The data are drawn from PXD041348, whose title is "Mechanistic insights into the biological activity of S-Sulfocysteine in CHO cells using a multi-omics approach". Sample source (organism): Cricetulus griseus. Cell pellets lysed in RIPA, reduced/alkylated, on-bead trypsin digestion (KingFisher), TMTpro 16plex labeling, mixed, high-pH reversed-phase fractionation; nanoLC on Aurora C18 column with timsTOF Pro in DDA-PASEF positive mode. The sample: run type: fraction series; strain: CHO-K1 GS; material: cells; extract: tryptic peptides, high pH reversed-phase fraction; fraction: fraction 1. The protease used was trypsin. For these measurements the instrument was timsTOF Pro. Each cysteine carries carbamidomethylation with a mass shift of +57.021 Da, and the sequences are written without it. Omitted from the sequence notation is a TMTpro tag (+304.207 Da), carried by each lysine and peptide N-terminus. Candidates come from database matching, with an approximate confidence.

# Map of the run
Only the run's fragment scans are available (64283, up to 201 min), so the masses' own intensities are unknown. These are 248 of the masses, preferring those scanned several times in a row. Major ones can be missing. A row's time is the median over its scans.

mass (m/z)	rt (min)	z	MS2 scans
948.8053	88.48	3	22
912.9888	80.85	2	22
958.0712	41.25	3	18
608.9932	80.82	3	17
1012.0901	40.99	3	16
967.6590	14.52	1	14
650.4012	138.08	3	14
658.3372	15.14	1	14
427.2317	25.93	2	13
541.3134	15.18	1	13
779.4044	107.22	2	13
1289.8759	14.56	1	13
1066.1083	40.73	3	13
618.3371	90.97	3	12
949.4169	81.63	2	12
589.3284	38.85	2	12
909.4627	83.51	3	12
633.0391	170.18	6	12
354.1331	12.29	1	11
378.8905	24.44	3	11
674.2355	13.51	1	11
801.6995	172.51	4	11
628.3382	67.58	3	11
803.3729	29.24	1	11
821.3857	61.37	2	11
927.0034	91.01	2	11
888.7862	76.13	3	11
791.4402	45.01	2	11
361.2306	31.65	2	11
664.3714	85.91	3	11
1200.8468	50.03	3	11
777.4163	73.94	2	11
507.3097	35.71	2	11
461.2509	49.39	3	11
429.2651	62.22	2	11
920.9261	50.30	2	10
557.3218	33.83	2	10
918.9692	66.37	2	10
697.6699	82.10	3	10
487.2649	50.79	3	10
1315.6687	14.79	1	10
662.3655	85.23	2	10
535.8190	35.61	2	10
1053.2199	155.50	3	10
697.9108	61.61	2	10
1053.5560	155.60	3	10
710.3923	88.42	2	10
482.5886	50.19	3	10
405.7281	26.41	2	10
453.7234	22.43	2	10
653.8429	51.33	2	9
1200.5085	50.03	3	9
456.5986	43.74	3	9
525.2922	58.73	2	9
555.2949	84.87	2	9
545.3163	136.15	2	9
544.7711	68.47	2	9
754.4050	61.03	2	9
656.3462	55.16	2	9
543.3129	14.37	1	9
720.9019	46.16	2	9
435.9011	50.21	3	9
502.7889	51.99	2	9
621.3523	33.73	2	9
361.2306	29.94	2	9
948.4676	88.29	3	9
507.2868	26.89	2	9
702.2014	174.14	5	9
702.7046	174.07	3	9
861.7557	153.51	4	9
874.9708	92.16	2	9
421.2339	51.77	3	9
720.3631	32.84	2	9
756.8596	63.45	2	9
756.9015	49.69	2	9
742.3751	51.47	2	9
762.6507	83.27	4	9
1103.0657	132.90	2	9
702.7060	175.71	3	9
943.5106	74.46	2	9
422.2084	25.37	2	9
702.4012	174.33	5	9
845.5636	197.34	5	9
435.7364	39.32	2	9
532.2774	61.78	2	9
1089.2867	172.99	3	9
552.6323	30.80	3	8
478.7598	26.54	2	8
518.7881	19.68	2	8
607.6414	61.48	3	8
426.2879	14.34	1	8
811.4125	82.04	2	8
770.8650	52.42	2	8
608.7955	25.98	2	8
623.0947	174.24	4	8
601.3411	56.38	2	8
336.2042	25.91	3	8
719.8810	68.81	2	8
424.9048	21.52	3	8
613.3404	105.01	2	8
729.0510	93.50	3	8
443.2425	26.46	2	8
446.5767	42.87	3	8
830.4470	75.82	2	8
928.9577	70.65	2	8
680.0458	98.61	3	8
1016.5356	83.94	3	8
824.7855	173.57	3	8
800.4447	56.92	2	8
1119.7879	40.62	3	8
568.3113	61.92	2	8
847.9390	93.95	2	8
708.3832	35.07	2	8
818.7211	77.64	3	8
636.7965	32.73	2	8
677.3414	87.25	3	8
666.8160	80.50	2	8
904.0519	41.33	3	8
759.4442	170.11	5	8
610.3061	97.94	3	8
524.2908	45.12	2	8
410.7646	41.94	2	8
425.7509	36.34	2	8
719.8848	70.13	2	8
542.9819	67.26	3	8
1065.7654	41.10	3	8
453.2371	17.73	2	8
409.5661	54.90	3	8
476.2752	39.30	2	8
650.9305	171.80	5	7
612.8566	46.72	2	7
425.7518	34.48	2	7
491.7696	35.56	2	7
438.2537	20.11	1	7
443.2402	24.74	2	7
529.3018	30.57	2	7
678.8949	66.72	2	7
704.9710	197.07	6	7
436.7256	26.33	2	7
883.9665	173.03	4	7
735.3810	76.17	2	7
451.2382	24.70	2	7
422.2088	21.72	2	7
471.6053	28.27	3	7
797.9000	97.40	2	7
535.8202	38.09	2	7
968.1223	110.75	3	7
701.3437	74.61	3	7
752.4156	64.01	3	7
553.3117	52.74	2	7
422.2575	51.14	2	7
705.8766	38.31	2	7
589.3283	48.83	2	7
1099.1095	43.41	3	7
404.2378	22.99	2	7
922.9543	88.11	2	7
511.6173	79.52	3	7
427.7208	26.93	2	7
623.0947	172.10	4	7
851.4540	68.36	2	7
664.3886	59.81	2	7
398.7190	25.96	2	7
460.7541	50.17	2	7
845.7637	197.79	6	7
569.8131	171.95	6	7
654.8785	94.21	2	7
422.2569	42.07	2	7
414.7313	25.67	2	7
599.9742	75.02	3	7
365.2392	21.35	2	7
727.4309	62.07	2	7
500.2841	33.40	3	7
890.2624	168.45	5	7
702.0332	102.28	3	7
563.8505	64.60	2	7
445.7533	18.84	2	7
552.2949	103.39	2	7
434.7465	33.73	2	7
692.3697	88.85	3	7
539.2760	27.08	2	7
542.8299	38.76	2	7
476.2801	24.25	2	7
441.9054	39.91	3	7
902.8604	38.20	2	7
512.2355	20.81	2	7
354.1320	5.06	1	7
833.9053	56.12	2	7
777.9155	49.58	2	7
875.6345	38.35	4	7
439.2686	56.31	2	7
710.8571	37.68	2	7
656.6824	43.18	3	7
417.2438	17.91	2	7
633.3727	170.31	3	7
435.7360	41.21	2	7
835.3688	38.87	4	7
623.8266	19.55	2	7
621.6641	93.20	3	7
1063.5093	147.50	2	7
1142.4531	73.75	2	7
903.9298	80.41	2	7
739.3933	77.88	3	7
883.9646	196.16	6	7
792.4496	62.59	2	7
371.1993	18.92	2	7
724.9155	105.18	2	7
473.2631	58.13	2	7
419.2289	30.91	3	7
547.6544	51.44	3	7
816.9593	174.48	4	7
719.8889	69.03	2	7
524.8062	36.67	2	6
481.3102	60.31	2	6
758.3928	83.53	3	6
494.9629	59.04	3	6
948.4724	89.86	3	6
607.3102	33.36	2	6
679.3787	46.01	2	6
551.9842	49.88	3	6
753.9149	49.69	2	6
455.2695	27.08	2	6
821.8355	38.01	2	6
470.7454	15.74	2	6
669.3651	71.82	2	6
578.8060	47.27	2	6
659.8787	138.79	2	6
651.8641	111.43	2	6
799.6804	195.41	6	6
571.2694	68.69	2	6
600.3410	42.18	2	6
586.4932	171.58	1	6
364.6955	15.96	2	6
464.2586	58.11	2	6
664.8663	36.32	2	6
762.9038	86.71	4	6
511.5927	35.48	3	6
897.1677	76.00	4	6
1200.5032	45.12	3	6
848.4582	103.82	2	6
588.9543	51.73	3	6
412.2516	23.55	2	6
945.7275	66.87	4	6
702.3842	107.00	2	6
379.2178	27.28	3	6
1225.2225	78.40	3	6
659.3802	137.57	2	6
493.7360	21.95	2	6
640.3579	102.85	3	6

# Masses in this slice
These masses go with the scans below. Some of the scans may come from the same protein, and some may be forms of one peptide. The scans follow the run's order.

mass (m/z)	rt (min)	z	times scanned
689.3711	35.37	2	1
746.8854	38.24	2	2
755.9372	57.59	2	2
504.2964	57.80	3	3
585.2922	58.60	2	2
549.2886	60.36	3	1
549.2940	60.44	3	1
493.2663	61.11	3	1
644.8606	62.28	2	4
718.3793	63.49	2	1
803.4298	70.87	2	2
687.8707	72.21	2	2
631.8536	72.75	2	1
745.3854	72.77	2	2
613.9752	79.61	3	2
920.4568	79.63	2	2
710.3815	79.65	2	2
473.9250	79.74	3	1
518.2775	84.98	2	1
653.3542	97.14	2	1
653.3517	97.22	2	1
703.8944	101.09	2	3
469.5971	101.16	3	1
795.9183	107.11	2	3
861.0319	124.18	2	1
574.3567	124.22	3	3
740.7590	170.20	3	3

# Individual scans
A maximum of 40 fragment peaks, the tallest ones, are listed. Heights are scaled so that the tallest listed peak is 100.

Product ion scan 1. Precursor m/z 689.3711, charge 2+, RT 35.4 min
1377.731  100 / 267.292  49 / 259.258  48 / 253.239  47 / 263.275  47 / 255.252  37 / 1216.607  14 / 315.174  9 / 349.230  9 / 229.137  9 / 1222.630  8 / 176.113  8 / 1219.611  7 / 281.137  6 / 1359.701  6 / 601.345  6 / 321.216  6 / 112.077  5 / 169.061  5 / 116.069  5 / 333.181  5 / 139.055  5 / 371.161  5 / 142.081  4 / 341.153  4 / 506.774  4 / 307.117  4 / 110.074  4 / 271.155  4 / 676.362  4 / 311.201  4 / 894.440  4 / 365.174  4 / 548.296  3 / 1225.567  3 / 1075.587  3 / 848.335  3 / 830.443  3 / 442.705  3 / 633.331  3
Top hit: QDQTGQLQR 40%
Fragment matches:
ion	m/z
y5	601.345
b3	676.362
b2	548.296
b7	1075.587
y7	830.443

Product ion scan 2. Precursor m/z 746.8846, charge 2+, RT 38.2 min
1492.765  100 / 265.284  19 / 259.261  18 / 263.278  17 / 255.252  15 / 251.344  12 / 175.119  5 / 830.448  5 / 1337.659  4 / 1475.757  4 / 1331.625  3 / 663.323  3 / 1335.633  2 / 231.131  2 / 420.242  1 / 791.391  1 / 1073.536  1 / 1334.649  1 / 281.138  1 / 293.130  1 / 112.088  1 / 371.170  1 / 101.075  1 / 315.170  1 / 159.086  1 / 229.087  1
Top hit: DQDQTGQLQR 90%
Fragment matches:
ion	m/z
prec	1492.765
y1	175.119
y7	830.448
b3	663.323
b1	420.242
b4	791.391
y9	1073.536
R-NH3 immonium	112.088

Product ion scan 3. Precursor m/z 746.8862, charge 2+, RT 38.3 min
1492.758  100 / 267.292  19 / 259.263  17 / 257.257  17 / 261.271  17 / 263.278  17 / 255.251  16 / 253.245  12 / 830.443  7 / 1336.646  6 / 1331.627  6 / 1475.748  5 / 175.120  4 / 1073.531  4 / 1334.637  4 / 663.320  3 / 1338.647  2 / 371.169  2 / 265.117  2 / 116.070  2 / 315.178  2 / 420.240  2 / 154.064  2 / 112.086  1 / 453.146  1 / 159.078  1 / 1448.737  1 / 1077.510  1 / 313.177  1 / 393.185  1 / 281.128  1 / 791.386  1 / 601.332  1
The same precursor as scan 2 and at about the same time. Recurring here: scan 2's b1, b3, b4, y1, y7 and y9.
Top hit: DQDQTGQLQR 90%
Fragment matches:
ion	m/z
prec	1492.758
y7	830.443
y1	175.120
y9	1073.531
b3	663.320
b1	420.240
R-NH3 immonium	112.086
b7	1077.510
b4	791.386
y5	601.332

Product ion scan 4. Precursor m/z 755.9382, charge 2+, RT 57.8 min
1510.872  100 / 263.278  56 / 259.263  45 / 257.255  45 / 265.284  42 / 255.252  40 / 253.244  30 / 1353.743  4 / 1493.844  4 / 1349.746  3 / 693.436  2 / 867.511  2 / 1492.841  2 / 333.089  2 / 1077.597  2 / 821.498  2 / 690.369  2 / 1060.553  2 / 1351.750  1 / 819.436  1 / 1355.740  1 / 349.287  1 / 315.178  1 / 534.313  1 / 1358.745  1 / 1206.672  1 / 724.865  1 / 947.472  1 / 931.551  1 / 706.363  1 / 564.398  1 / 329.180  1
Top hit: EQQQELK 90%
Fragment matches:
ion	m/z
y3	693.436
y4	821.498
b3	690.369
b6	1060.553
a2	534.313
b5	947.472
y5-H2O	931.551
y2	564.398

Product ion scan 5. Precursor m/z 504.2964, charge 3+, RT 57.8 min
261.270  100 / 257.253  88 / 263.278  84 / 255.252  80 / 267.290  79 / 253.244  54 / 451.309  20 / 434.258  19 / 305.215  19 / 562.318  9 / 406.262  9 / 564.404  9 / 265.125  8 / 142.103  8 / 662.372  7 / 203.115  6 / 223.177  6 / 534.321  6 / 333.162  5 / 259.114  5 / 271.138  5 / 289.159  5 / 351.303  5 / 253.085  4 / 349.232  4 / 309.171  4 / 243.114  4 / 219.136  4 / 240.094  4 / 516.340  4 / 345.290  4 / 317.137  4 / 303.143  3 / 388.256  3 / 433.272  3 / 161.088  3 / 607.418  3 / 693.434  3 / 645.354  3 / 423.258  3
Top hit: EQQQELK 90%
Fragment matches:
ion	m/z
b1	434.258
whole tag	305.215
b2	562.318
a1	406.262
y2	564.404
a3	662.372
a2	534.321
y3	693.434

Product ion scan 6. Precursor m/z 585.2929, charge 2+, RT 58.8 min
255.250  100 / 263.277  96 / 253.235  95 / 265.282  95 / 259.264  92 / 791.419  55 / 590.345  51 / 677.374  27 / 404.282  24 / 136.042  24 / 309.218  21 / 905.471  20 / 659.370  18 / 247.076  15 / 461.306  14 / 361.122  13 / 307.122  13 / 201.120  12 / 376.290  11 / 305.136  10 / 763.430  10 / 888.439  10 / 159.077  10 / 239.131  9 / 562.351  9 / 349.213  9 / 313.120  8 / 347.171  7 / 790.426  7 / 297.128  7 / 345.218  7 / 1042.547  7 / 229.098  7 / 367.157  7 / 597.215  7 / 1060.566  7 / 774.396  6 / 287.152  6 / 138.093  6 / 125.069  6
Top hit: VGESNNM(+15.99)V 99%
Fragment matches:
ion	m/z
b5	791.419
b3	590.345
b4	677.374
b1	404.282
b6	905.471
b4-H2O	659.370
b2	461.306
a1	376.290
a5	763.430
b6-NH3	888.439
a3	562.351
b5-NH3	774.396

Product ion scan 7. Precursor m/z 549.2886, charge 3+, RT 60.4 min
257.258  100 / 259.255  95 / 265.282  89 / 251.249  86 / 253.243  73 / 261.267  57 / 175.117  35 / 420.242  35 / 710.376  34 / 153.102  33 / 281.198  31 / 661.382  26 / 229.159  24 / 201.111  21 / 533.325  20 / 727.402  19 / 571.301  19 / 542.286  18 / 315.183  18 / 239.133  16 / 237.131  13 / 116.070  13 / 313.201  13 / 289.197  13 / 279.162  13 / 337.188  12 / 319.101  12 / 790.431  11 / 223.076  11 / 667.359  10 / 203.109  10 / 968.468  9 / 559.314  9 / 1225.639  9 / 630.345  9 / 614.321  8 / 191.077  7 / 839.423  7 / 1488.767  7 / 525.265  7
Top hit: DLQEEPAPMRR 90%
Fragment matches:
ion	m/z
y1	175.117
b1	420.242
y6-NH3	710.376
b3	661.382
b2	533.325
y6	727.402
y4-NH3	542.286
b4	790.431
y8-NH3	968.468
y4	559.314
y5	630.345
y7-NH3	839.423

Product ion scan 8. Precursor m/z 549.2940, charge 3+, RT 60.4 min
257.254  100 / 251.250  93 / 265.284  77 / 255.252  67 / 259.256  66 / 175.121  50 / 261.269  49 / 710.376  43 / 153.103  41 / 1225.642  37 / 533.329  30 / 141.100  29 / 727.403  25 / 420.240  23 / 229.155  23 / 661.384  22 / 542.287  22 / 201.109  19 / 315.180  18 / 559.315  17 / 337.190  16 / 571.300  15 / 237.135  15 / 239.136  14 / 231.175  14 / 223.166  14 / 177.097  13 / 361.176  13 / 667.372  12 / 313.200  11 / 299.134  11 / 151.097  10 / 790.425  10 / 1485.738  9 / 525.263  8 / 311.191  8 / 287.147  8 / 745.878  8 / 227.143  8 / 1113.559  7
Same precursor as scan 7 and at about the same time. Recurring here: that scan's b1, b2, b3, b4, y1, y4 and y6.
Top hit: DLQEEPAPMRR 99%
Fragment matches:
ion	m/z
y1	175.121
y6-NH3	710.376
b2	533.329
y6	727.403
b1	420.240
b3	661.384
y4-NH3	542.287
y4	559.315
b4	790.425
y9	1113.559

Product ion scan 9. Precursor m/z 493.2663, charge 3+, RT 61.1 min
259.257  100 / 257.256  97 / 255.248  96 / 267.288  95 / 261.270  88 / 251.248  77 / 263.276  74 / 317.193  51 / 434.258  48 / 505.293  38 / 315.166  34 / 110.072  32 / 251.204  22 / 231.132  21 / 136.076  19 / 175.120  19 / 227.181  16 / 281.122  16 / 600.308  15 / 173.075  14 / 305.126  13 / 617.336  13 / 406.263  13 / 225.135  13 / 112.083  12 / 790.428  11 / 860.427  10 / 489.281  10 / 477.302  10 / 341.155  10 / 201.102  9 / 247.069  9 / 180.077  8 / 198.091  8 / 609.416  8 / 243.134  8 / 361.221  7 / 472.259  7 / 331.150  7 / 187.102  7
Top hit: EALGDAQQSVR 99%
Fragment matches:
ion	m/z
b1	434.258
b2	505.293
y1	175.120
y5-NH3	600.308
y5	617.336
a1	406.263
b5	790.428
y8	860.427
y4	489.281
a2	477.302
y3	361.221
y4-NH3	472.259

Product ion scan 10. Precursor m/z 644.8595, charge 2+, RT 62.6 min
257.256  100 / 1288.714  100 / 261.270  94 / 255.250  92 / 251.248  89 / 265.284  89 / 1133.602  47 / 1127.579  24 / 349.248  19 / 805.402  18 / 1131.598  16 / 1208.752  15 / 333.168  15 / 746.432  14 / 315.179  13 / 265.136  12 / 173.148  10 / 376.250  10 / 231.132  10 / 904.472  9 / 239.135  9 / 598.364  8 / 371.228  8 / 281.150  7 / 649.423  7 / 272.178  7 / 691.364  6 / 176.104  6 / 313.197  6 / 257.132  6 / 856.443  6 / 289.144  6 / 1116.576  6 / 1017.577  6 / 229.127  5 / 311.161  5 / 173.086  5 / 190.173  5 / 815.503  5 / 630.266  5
Top hit: QEENVIPR 65%
Fragment matches:
ion	m/z
prec	1288.714
b4	805.402
b5	904.472
y5	598.364
b3	691.364
y7	856.443

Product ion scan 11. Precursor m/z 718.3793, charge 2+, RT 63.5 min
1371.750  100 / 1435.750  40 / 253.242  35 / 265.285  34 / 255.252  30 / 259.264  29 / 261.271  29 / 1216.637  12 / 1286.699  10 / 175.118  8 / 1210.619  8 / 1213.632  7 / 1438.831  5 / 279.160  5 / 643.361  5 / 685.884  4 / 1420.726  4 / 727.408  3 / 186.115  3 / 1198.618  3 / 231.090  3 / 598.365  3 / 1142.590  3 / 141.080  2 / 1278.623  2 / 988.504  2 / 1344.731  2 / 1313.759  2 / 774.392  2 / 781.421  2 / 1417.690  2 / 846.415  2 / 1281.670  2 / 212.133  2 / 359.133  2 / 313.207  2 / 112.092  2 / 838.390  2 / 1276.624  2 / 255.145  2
Top hit: M(+15.99)QEENVIPR 90%
Fragment matches:
ion	m/z
prec	1435.750
y1	175.118
y6	727.408
y5	598.365
b4-CH4SO	774.392
b4	838.390
y2-NH3	255.145

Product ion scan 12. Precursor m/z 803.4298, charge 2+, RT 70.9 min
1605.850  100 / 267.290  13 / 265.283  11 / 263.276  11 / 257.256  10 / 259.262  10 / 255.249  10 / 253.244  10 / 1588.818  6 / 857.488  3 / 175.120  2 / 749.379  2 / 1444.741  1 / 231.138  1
Top hit: QNSDLQAELQR 60%
Fragment matches:
ion	m/z
prec	1605.850
y7	857.488
y1	175.120
b4	749.379

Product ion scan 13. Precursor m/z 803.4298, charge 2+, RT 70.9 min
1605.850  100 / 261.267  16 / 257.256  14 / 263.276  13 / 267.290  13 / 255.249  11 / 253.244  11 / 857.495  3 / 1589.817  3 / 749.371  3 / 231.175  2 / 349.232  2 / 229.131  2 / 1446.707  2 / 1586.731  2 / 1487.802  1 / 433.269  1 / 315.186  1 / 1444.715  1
Top hit: QNSDLQAELQR 60%
Fragment matches:
ion	m/z
prec	1605.850
y7	857.495
b4	749.371
b1	433.269

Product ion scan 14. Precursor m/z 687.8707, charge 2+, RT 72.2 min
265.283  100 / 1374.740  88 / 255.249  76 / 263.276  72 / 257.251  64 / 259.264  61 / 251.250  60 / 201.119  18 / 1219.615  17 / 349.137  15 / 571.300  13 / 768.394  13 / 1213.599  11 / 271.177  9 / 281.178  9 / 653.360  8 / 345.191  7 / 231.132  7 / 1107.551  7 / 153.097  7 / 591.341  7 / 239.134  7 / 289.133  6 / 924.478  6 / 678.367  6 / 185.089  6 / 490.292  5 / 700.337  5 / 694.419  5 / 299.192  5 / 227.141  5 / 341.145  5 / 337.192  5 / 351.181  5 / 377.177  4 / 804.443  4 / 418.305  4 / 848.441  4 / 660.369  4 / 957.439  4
Top hit: LQEEPAPMR 55%
Fragment matches:
ion	m/z
prec	1374.740
y5	571.300
y2-NH3	289.133
y6	700.337
b4	804.443
b1	418.305
y8	957.439

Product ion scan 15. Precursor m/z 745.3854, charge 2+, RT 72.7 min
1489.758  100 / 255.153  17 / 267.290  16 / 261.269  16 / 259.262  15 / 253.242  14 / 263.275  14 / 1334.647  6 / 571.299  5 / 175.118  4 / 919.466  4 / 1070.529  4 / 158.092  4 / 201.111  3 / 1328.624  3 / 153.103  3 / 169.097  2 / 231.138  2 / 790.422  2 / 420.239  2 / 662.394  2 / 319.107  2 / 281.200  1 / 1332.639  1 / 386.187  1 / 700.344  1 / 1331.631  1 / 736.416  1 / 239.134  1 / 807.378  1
Compared with scan 7, this peptide measures about 156.09 Da lighter. The peaks in common include that scan's b1, b4 and y1.
Top hit: DLQEEPAPMR 90%
Fragment matches:
ion	m/z
prec	1489.758
y5	571.299
y1	175.118
b5	919.466
y9	1070.529
y1-NH3	158.092
b4	790.422
b1	420.239
y3-NH3	386.187
y6	700.344

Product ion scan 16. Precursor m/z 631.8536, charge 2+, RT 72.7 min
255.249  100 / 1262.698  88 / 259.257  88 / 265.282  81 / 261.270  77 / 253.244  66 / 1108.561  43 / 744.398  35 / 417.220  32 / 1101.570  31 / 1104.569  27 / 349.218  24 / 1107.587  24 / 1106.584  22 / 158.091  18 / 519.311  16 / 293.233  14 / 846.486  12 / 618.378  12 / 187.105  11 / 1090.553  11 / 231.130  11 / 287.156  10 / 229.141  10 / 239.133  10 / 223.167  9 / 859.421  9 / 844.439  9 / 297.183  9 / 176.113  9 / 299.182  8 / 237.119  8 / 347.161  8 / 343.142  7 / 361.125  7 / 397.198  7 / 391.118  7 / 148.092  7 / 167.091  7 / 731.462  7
Top hit: VDVIDQNR 75%
Fragment matches:
ion	m/z
prec	1262.698
y6	744.398
y3	417.220
y1-NH3	158.091
b2	519.311
b5	846.486
b3	618.378
y7	859.421
b4	731.462

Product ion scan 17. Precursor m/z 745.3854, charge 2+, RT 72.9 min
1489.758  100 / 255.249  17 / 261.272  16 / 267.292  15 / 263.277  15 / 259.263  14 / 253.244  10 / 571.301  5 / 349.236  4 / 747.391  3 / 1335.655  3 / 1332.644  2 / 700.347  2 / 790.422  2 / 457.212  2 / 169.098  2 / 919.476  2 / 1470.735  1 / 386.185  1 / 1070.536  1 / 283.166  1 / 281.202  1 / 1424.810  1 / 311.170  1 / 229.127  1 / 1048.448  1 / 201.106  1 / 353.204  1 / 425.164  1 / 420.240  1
Same precursor as scan 15 and at about the same time. The peaks in common include that scan's b1, b4, b5, y5, y6 and y9.
Top hit: DLQEEPAPMR 90%
Fragment matches:
ion	m/z
prec	1489.758
y5	571.301
y6	700.347
b4	790.422
b5	919.476
y3-NH3	386.185
y9	1070.536
b1	420.240

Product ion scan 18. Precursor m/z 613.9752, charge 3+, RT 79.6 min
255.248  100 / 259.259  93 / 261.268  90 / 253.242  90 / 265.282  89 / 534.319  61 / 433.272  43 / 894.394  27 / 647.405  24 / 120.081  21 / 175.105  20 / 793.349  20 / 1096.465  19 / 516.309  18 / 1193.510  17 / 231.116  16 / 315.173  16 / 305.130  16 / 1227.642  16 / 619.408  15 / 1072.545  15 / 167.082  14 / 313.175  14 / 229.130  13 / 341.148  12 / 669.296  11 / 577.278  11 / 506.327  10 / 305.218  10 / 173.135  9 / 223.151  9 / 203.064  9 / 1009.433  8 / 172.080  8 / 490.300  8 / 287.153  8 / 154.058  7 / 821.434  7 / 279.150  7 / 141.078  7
Top hit: QTLPSDTSELECR 99%
Fragment matches:
ion	m/z
b2	534.319
b1	433.272
y7	894.394
b3	647.405
y6	793.349
y9	1096.465
b2-H2O	516.309
y10	1193.510
a3	619.408
y4	577.278
a2	506.327
y8	1009.433

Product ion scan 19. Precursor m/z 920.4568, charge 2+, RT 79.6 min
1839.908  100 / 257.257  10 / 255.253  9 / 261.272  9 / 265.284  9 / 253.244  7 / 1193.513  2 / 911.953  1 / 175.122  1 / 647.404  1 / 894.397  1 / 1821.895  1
The same neutral mass as scan 18, in a different charge state and at about the same time. Shared peaks include scan 18's b3, y7 and y10.
Top hit: QTLPSDTSELECR 90%
Fragment matches:
ion	m/z
prec	1839.908
y10	1193.513
prec-NH3 2+	911.953
y1	175.122
b3	647.404
y7	894.397

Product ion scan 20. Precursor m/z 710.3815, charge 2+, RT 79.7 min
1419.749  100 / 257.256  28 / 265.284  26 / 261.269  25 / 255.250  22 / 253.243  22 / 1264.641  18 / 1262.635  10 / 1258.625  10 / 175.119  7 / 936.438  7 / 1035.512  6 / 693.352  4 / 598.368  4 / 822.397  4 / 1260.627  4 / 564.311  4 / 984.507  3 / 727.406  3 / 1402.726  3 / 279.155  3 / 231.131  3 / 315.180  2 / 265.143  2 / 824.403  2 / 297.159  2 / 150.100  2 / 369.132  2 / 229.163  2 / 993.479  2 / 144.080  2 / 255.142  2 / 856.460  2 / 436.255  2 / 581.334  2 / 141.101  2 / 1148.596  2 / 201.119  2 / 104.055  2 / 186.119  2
Against scan 11, the neutral mass is about 16.00 Da lighter. Recurring here: scan 11's y1, y5 and y6. Shifted by that mass: that scan's b4 to 822.397.
Top hit: MQEENVIPR 99%
Fragment matches:
ion	m/z
prec	1419.749
y1	175.119
b5	936.438
b6	1035.512
b3	693.352
y5	598.368
b4	822.397
b2	564.311
y8	984.507
y6	727.406
y2-NH3	255.142
y7	856.460
b1	436.255
y5-NH3	581.334
b7	1148.596
M immonium	104.055

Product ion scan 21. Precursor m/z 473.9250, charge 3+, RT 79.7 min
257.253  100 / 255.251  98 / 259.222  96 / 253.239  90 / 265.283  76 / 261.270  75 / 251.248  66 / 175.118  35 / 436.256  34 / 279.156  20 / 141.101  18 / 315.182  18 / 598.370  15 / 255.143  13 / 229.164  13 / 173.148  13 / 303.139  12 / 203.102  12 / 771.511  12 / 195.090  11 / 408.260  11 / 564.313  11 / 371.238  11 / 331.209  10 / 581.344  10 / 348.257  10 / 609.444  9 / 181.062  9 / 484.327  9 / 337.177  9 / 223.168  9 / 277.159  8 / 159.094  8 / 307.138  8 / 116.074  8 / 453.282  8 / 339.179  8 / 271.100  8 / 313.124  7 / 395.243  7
Same neutral mass as scan 20, at another charge and at about the same time. Shared peaks include scan 20's b1, b2, y1 and y5.
Top hit: MQEENVIPR 90%
Fragment matches:
ion	m/z
y1	175.118
b1	436.256
y5	598.370
y2-NH3	255.143
a1	408.260
b2	564.313
y5-NH3	581.344
y4	484.327

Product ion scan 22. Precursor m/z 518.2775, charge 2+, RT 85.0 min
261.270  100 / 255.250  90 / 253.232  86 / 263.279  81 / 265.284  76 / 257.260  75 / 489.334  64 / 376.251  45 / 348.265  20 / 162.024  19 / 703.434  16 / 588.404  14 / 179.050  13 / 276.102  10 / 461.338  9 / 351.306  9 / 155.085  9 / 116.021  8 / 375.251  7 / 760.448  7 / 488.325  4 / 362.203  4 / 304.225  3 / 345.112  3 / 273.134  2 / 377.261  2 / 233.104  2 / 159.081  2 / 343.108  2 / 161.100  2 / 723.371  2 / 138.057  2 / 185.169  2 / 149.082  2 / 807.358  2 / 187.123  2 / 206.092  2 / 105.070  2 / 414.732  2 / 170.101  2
Top hit: ALVDGPC 99%
Fragment matches:
ion	m/z
b2	489.334
b1	376.251
b4	703.434
b3	588.404
y1	179.050
y2	276.102
a2	461.338
b5	760.448

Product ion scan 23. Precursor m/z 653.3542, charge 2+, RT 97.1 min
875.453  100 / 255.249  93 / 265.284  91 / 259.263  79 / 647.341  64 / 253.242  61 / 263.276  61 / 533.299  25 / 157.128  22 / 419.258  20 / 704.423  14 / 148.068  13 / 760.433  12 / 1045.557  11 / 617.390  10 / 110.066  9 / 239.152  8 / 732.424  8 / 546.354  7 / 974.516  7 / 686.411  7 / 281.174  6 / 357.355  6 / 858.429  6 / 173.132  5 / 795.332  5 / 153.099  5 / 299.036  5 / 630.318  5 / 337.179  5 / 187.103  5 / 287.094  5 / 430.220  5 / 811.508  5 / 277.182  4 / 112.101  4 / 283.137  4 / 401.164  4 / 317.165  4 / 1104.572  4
Top hit: NNNIDVAIE 99%
Fragment matches:
ion	m/z
b5	875.453
b3	647.341
b2	533.299
b1	419.258
b4	760.433
b7	1045.557
b6	974.516
b5-NH3	858.429
b3-NH3	630.318

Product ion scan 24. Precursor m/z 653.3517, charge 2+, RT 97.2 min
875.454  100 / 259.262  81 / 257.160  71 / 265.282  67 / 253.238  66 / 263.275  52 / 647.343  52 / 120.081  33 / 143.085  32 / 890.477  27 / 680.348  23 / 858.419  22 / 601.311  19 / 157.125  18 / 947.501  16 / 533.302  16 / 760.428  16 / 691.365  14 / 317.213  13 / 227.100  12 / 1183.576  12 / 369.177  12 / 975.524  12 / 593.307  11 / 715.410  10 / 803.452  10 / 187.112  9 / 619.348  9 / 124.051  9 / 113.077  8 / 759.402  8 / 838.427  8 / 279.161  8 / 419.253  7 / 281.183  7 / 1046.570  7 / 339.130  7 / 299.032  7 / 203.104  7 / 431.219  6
Same precursor as scan 23 and at about the same time. Shared peaks include that scan's b1, b2, b3, b4 and b5.
Top hit: NNNIDVAIE 95%
Fragment matches:
ion	m/z
b5	875.454
b3	647.343
b2	533.302
b4	760.428
a3	619.348
b1	419.253

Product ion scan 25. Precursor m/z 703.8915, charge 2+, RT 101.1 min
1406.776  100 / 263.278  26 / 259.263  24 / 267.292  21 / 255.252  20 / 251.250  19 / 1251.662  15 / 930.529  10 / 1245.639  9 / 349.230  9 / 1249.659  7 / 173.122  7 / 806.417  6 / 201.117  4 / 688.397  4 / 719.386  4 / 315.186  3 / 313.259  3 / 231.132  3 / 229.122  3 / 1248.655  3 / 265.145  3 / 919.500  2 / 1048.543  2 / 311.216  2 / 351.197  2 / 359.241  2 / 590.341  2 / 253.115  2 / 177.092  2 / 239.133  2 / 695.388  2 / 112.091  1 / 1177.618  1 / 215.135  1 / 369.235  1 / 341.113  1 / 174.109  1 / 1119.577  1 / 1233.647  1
Top hit: GDLESIEAIR 90%
Fragment matches:
ion	m/z
prec	1406.776
y8	930.529
b5	806.417
y6	688.397
b4	719.386
b6	919.500
b7	1048.543
y3	359.241
b3	590.341
prec-NH3 2+	695.388
b8	1119.577

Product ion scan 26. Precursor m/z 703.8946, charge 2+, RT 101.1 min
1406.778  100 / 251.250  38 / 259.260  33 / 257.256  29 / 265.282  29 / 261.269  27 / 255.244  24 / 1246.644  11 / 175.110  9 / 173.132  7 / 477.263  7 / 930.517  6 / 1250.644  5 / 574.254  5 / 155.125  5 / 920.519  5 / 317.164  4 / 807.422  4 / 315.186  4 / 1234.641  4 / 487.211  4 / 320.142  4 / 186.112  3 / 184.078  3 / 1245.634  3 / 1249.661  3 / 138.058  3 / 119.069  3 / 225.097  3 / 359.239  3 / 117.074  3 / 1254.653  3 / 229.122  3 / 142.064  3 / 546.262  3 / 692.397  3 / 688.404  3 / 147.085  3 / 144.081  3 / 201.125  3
The same precursor as scan 25 and at about the same time. Shared peaks include that scan's y3, y6 and y8.
Top hit: GDLESIEAIR 90%
Fragment matches:
ion	m/z
prec	1406.778
b2	477.263
y8	930.517
y3	359.239
y6	688.404

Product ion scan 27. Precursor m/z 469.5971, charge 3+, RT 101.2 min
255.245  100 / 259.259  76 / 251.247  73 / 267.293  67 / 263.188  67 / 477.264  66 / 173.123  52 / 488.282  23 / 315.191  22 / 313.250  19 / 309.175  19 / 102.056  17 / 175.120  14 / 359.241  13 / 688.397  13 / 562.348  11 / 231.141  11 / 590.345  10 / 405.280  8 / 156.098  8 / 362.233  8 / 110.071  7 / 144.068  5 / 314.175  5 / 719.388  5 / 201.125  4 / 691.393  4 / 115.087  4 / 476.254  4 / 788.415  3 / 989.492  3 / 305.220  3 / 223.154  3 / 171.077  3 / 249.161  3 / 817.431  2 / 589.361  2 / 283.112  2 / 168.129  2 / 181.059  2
Same neutral mass as scan 25, at another charge and at about the same time. Shared peaks include scan 25's b3, b4, y3 and y6.
Top hit: GDLESIEAIR 99%
Fragment matches:
ion	m/z
b2	477.264
y4	488.282
E immonium	102.056
y1	175.120
y3	359.241
y6	688.397
a3	562.348
b3	590.345
b1	362.233
b4	719.388
a4	691.393
b5-H2O	788.415
y7	817.431

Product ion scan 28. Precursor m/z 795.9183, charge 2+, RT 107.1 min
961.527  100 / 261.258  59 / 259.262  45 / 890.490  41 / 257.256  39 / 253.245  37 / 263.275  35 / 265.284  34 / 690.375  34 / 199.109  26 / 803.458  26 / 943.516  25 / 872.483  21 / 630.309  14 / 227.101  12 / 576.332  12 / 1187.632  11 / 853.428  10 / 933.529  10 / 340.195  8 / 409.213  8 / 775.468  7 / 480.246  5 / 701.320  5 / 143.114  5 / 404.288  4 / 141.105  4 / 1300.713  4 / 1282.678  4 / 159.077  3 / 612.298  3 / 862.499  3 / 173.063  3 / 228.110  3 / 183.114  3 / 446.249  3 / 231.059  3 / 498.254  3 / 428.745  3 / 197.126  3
Top hit: none found

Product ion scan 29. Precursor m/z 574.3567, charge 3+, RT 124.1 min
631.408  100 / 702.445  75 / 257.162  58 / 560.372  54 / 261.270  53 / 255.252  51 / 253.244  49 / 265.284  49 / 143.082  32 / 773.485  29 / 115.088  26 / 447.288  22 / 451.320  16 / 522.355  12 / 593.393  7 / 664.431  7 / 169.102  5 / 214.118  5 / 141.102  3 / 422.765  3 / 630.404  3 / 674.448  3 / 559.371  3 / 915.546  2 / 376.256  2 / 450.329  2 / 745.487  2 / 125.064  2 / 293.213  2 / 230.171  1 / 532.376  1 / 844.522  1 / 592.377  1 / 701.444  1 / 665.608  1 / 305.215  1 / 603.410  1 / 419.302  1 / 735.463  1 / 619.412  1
Top hit: AAIAAAAAAAAAAK 99%
Fragment matches:
ion	m/z
b4	631.408
b5	702.445
b3	560.372
internal-AA	143.082
b6	773.485
internal-AA-CO	115.088
b2	447.288
y1	451.320
y2	522.355
y3	593.393
y4	664.431
internal-AAA	214.118
a5	674.448
b1	376.256
a6	745.487
a3	532.376
b7	844.522
whole tag	305.215
a4	603.410
y5	735.463

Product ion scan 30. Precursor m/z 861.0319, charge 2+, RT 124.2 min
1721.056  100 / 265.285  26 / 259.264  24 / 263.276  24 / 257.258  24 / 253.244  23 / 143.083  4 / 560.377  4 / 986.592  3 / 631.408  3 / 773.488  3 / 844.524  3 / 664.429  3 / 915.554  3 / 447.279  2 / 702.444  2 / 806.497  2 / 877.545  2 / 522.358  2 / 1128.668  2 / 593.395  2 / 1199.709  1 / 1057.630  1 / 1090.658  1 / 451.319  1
Same neutral mass as scan 29, in a different charge state and at about the same time. Shared peaks include scan 29's b4, b5, b6, b7, y1, y2, y3 and y4.
Top hit: AAIAAAAAAAAAAK 90%
Fragment matches:
ion	m/z
prec	1721.056
b3	560.377
b9	986.592
b4	631.408
b6	773.488
b7	844.524
y4	664.429
b8	915.554
b5	702.444
y6	806.497
y7	877.545
y2	522.358
b11	1128.668
y3	593.395
b12	1199.709
b10	1057.630
y10	1090.658
y1	451.319

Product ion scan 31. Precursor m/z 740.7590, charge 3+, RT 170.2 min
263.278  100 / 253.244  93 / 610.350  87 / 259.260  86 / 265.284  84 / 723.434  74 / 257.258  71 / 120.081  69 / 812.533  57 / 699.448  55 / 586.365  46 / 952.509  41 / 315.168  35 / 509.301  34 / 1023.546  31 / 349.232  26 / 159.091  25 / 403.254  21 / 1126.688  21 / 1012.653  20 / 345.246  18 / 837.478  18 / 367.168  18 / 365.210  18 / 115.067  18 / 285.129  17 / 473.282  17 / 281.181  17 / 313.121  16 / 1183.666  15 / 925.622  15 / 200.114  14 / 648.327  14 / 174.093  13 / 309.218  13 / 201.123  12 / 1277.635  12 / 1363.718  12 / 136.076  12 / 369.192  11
Top hit: GFTLNDAANSLLIIAQVR 99%
Fragment matches:
ion	m/z
b3	610.350
b4	723.434
F immonium	120.081
y7	812.533
y6	699.448
y5	586.365
b6	952.509
internal-NSL	315.168
b2	509.301
b7	1023.546
y10	1126.688
y9	1012.653
b5	837.478
y4	473.282
y8	925.622
internal-SL	201.123
b10-H2O	1277.635

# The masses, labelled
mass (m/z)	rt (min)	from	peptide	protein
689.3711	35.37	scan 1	QDQTGQLQR (only a guess)	Calcoco2, if the peptide is right
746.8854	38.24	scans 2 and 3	DQDQTGQLQR	Calcoco2
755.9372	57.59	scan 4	EQQQELK	Calcoco2
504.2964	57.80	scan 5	EQQQELK	Calcoco2
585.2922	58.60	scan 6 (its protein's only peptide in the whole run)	VGESNNM(+15.99)V	Golt1b (rests on one peptide)
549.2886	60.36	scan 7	DLQEEPAPMRR	Lrpprc
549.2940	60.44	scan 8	DLQEEPAPMRR	Lrpprc
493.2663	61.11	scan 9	EALGDAQQSVR	Dnajc7
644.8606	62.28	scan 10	QEENVIPR (uncertain)	Lrpprc, if the peptide is right
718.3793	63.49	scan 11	M(+15.99)QEENVIPR	Lrpprc
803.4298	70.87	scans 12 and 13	QNSDLQAELQR (uncertain)	Calcoco2, if the peptide is right
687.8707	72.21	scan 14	LQEEPAPMR (uncertain)	Lrpprc, if the peptide is right
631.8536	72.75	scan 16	VDVIDQNR (uncertain)	Rpl14, if the peptide is right
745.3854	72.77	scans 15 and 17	DLQEEPAPMR	Lrpprc
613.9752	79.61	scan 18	QTLPSDTSELECR	Wasf2
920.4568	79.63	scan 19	QTLPSDTSELECR	Wasf2
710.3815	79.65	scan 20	MQEENVIPR	Lrpprc
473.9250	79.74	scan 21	MQEENVIPR	Lrpprc
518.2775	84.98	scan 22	ALVDGPC	Rpl14
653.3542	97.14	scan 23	NNNIDVAIE	Lrpprc
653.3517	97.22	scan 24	NNNIDVAIE	Lrpprc
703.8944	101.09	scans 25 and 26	GDLESIEAIR	Lrpprc
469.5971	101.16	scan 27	GDLESIEAIR	Lrpprc
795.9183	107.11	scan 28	unassigned	-
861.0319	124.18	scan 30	AAIAAAAAAAAAAK	Rpl14
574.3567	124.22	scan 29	AAIAAAAAAAAAAK	Rpl14
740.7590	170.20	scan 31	GFTLNDAANSLLIIAQVR	Lrpprc

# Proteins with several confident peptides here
- Scans 2, 3, 4 and 5: 2 peptides of Calcium-binding and coiled-coil domain-containing protein 2 (Calcoco2, G3HJN1). These scans cover residues 251-260 and 298-304 of its 439 residues. Scans 1, 12 and 13 may belong here too.
- Scans 7, 8, 11, 15, 17, 20, 21, 23, 24, 25, 26, 27 and 31: 6 peptides of Leucine-rich PPR motif-containing protein, mitochondrial (Lrpprc, G3GV47). These scans cover residues 67-77, 980-988, 1098-1115, 1152-1161 and 1188-1196 of its 1392 residues. Scans 10 and 14 may belong here too.
- Scans 22, 29 and 30: 2 peptides of Large ribosomal subunit protein eL14 (Rpl14, A0A8C2L675). These scans cover residues 36-42 and 148-161 of its 213 residues. Scan 16 may belong here too.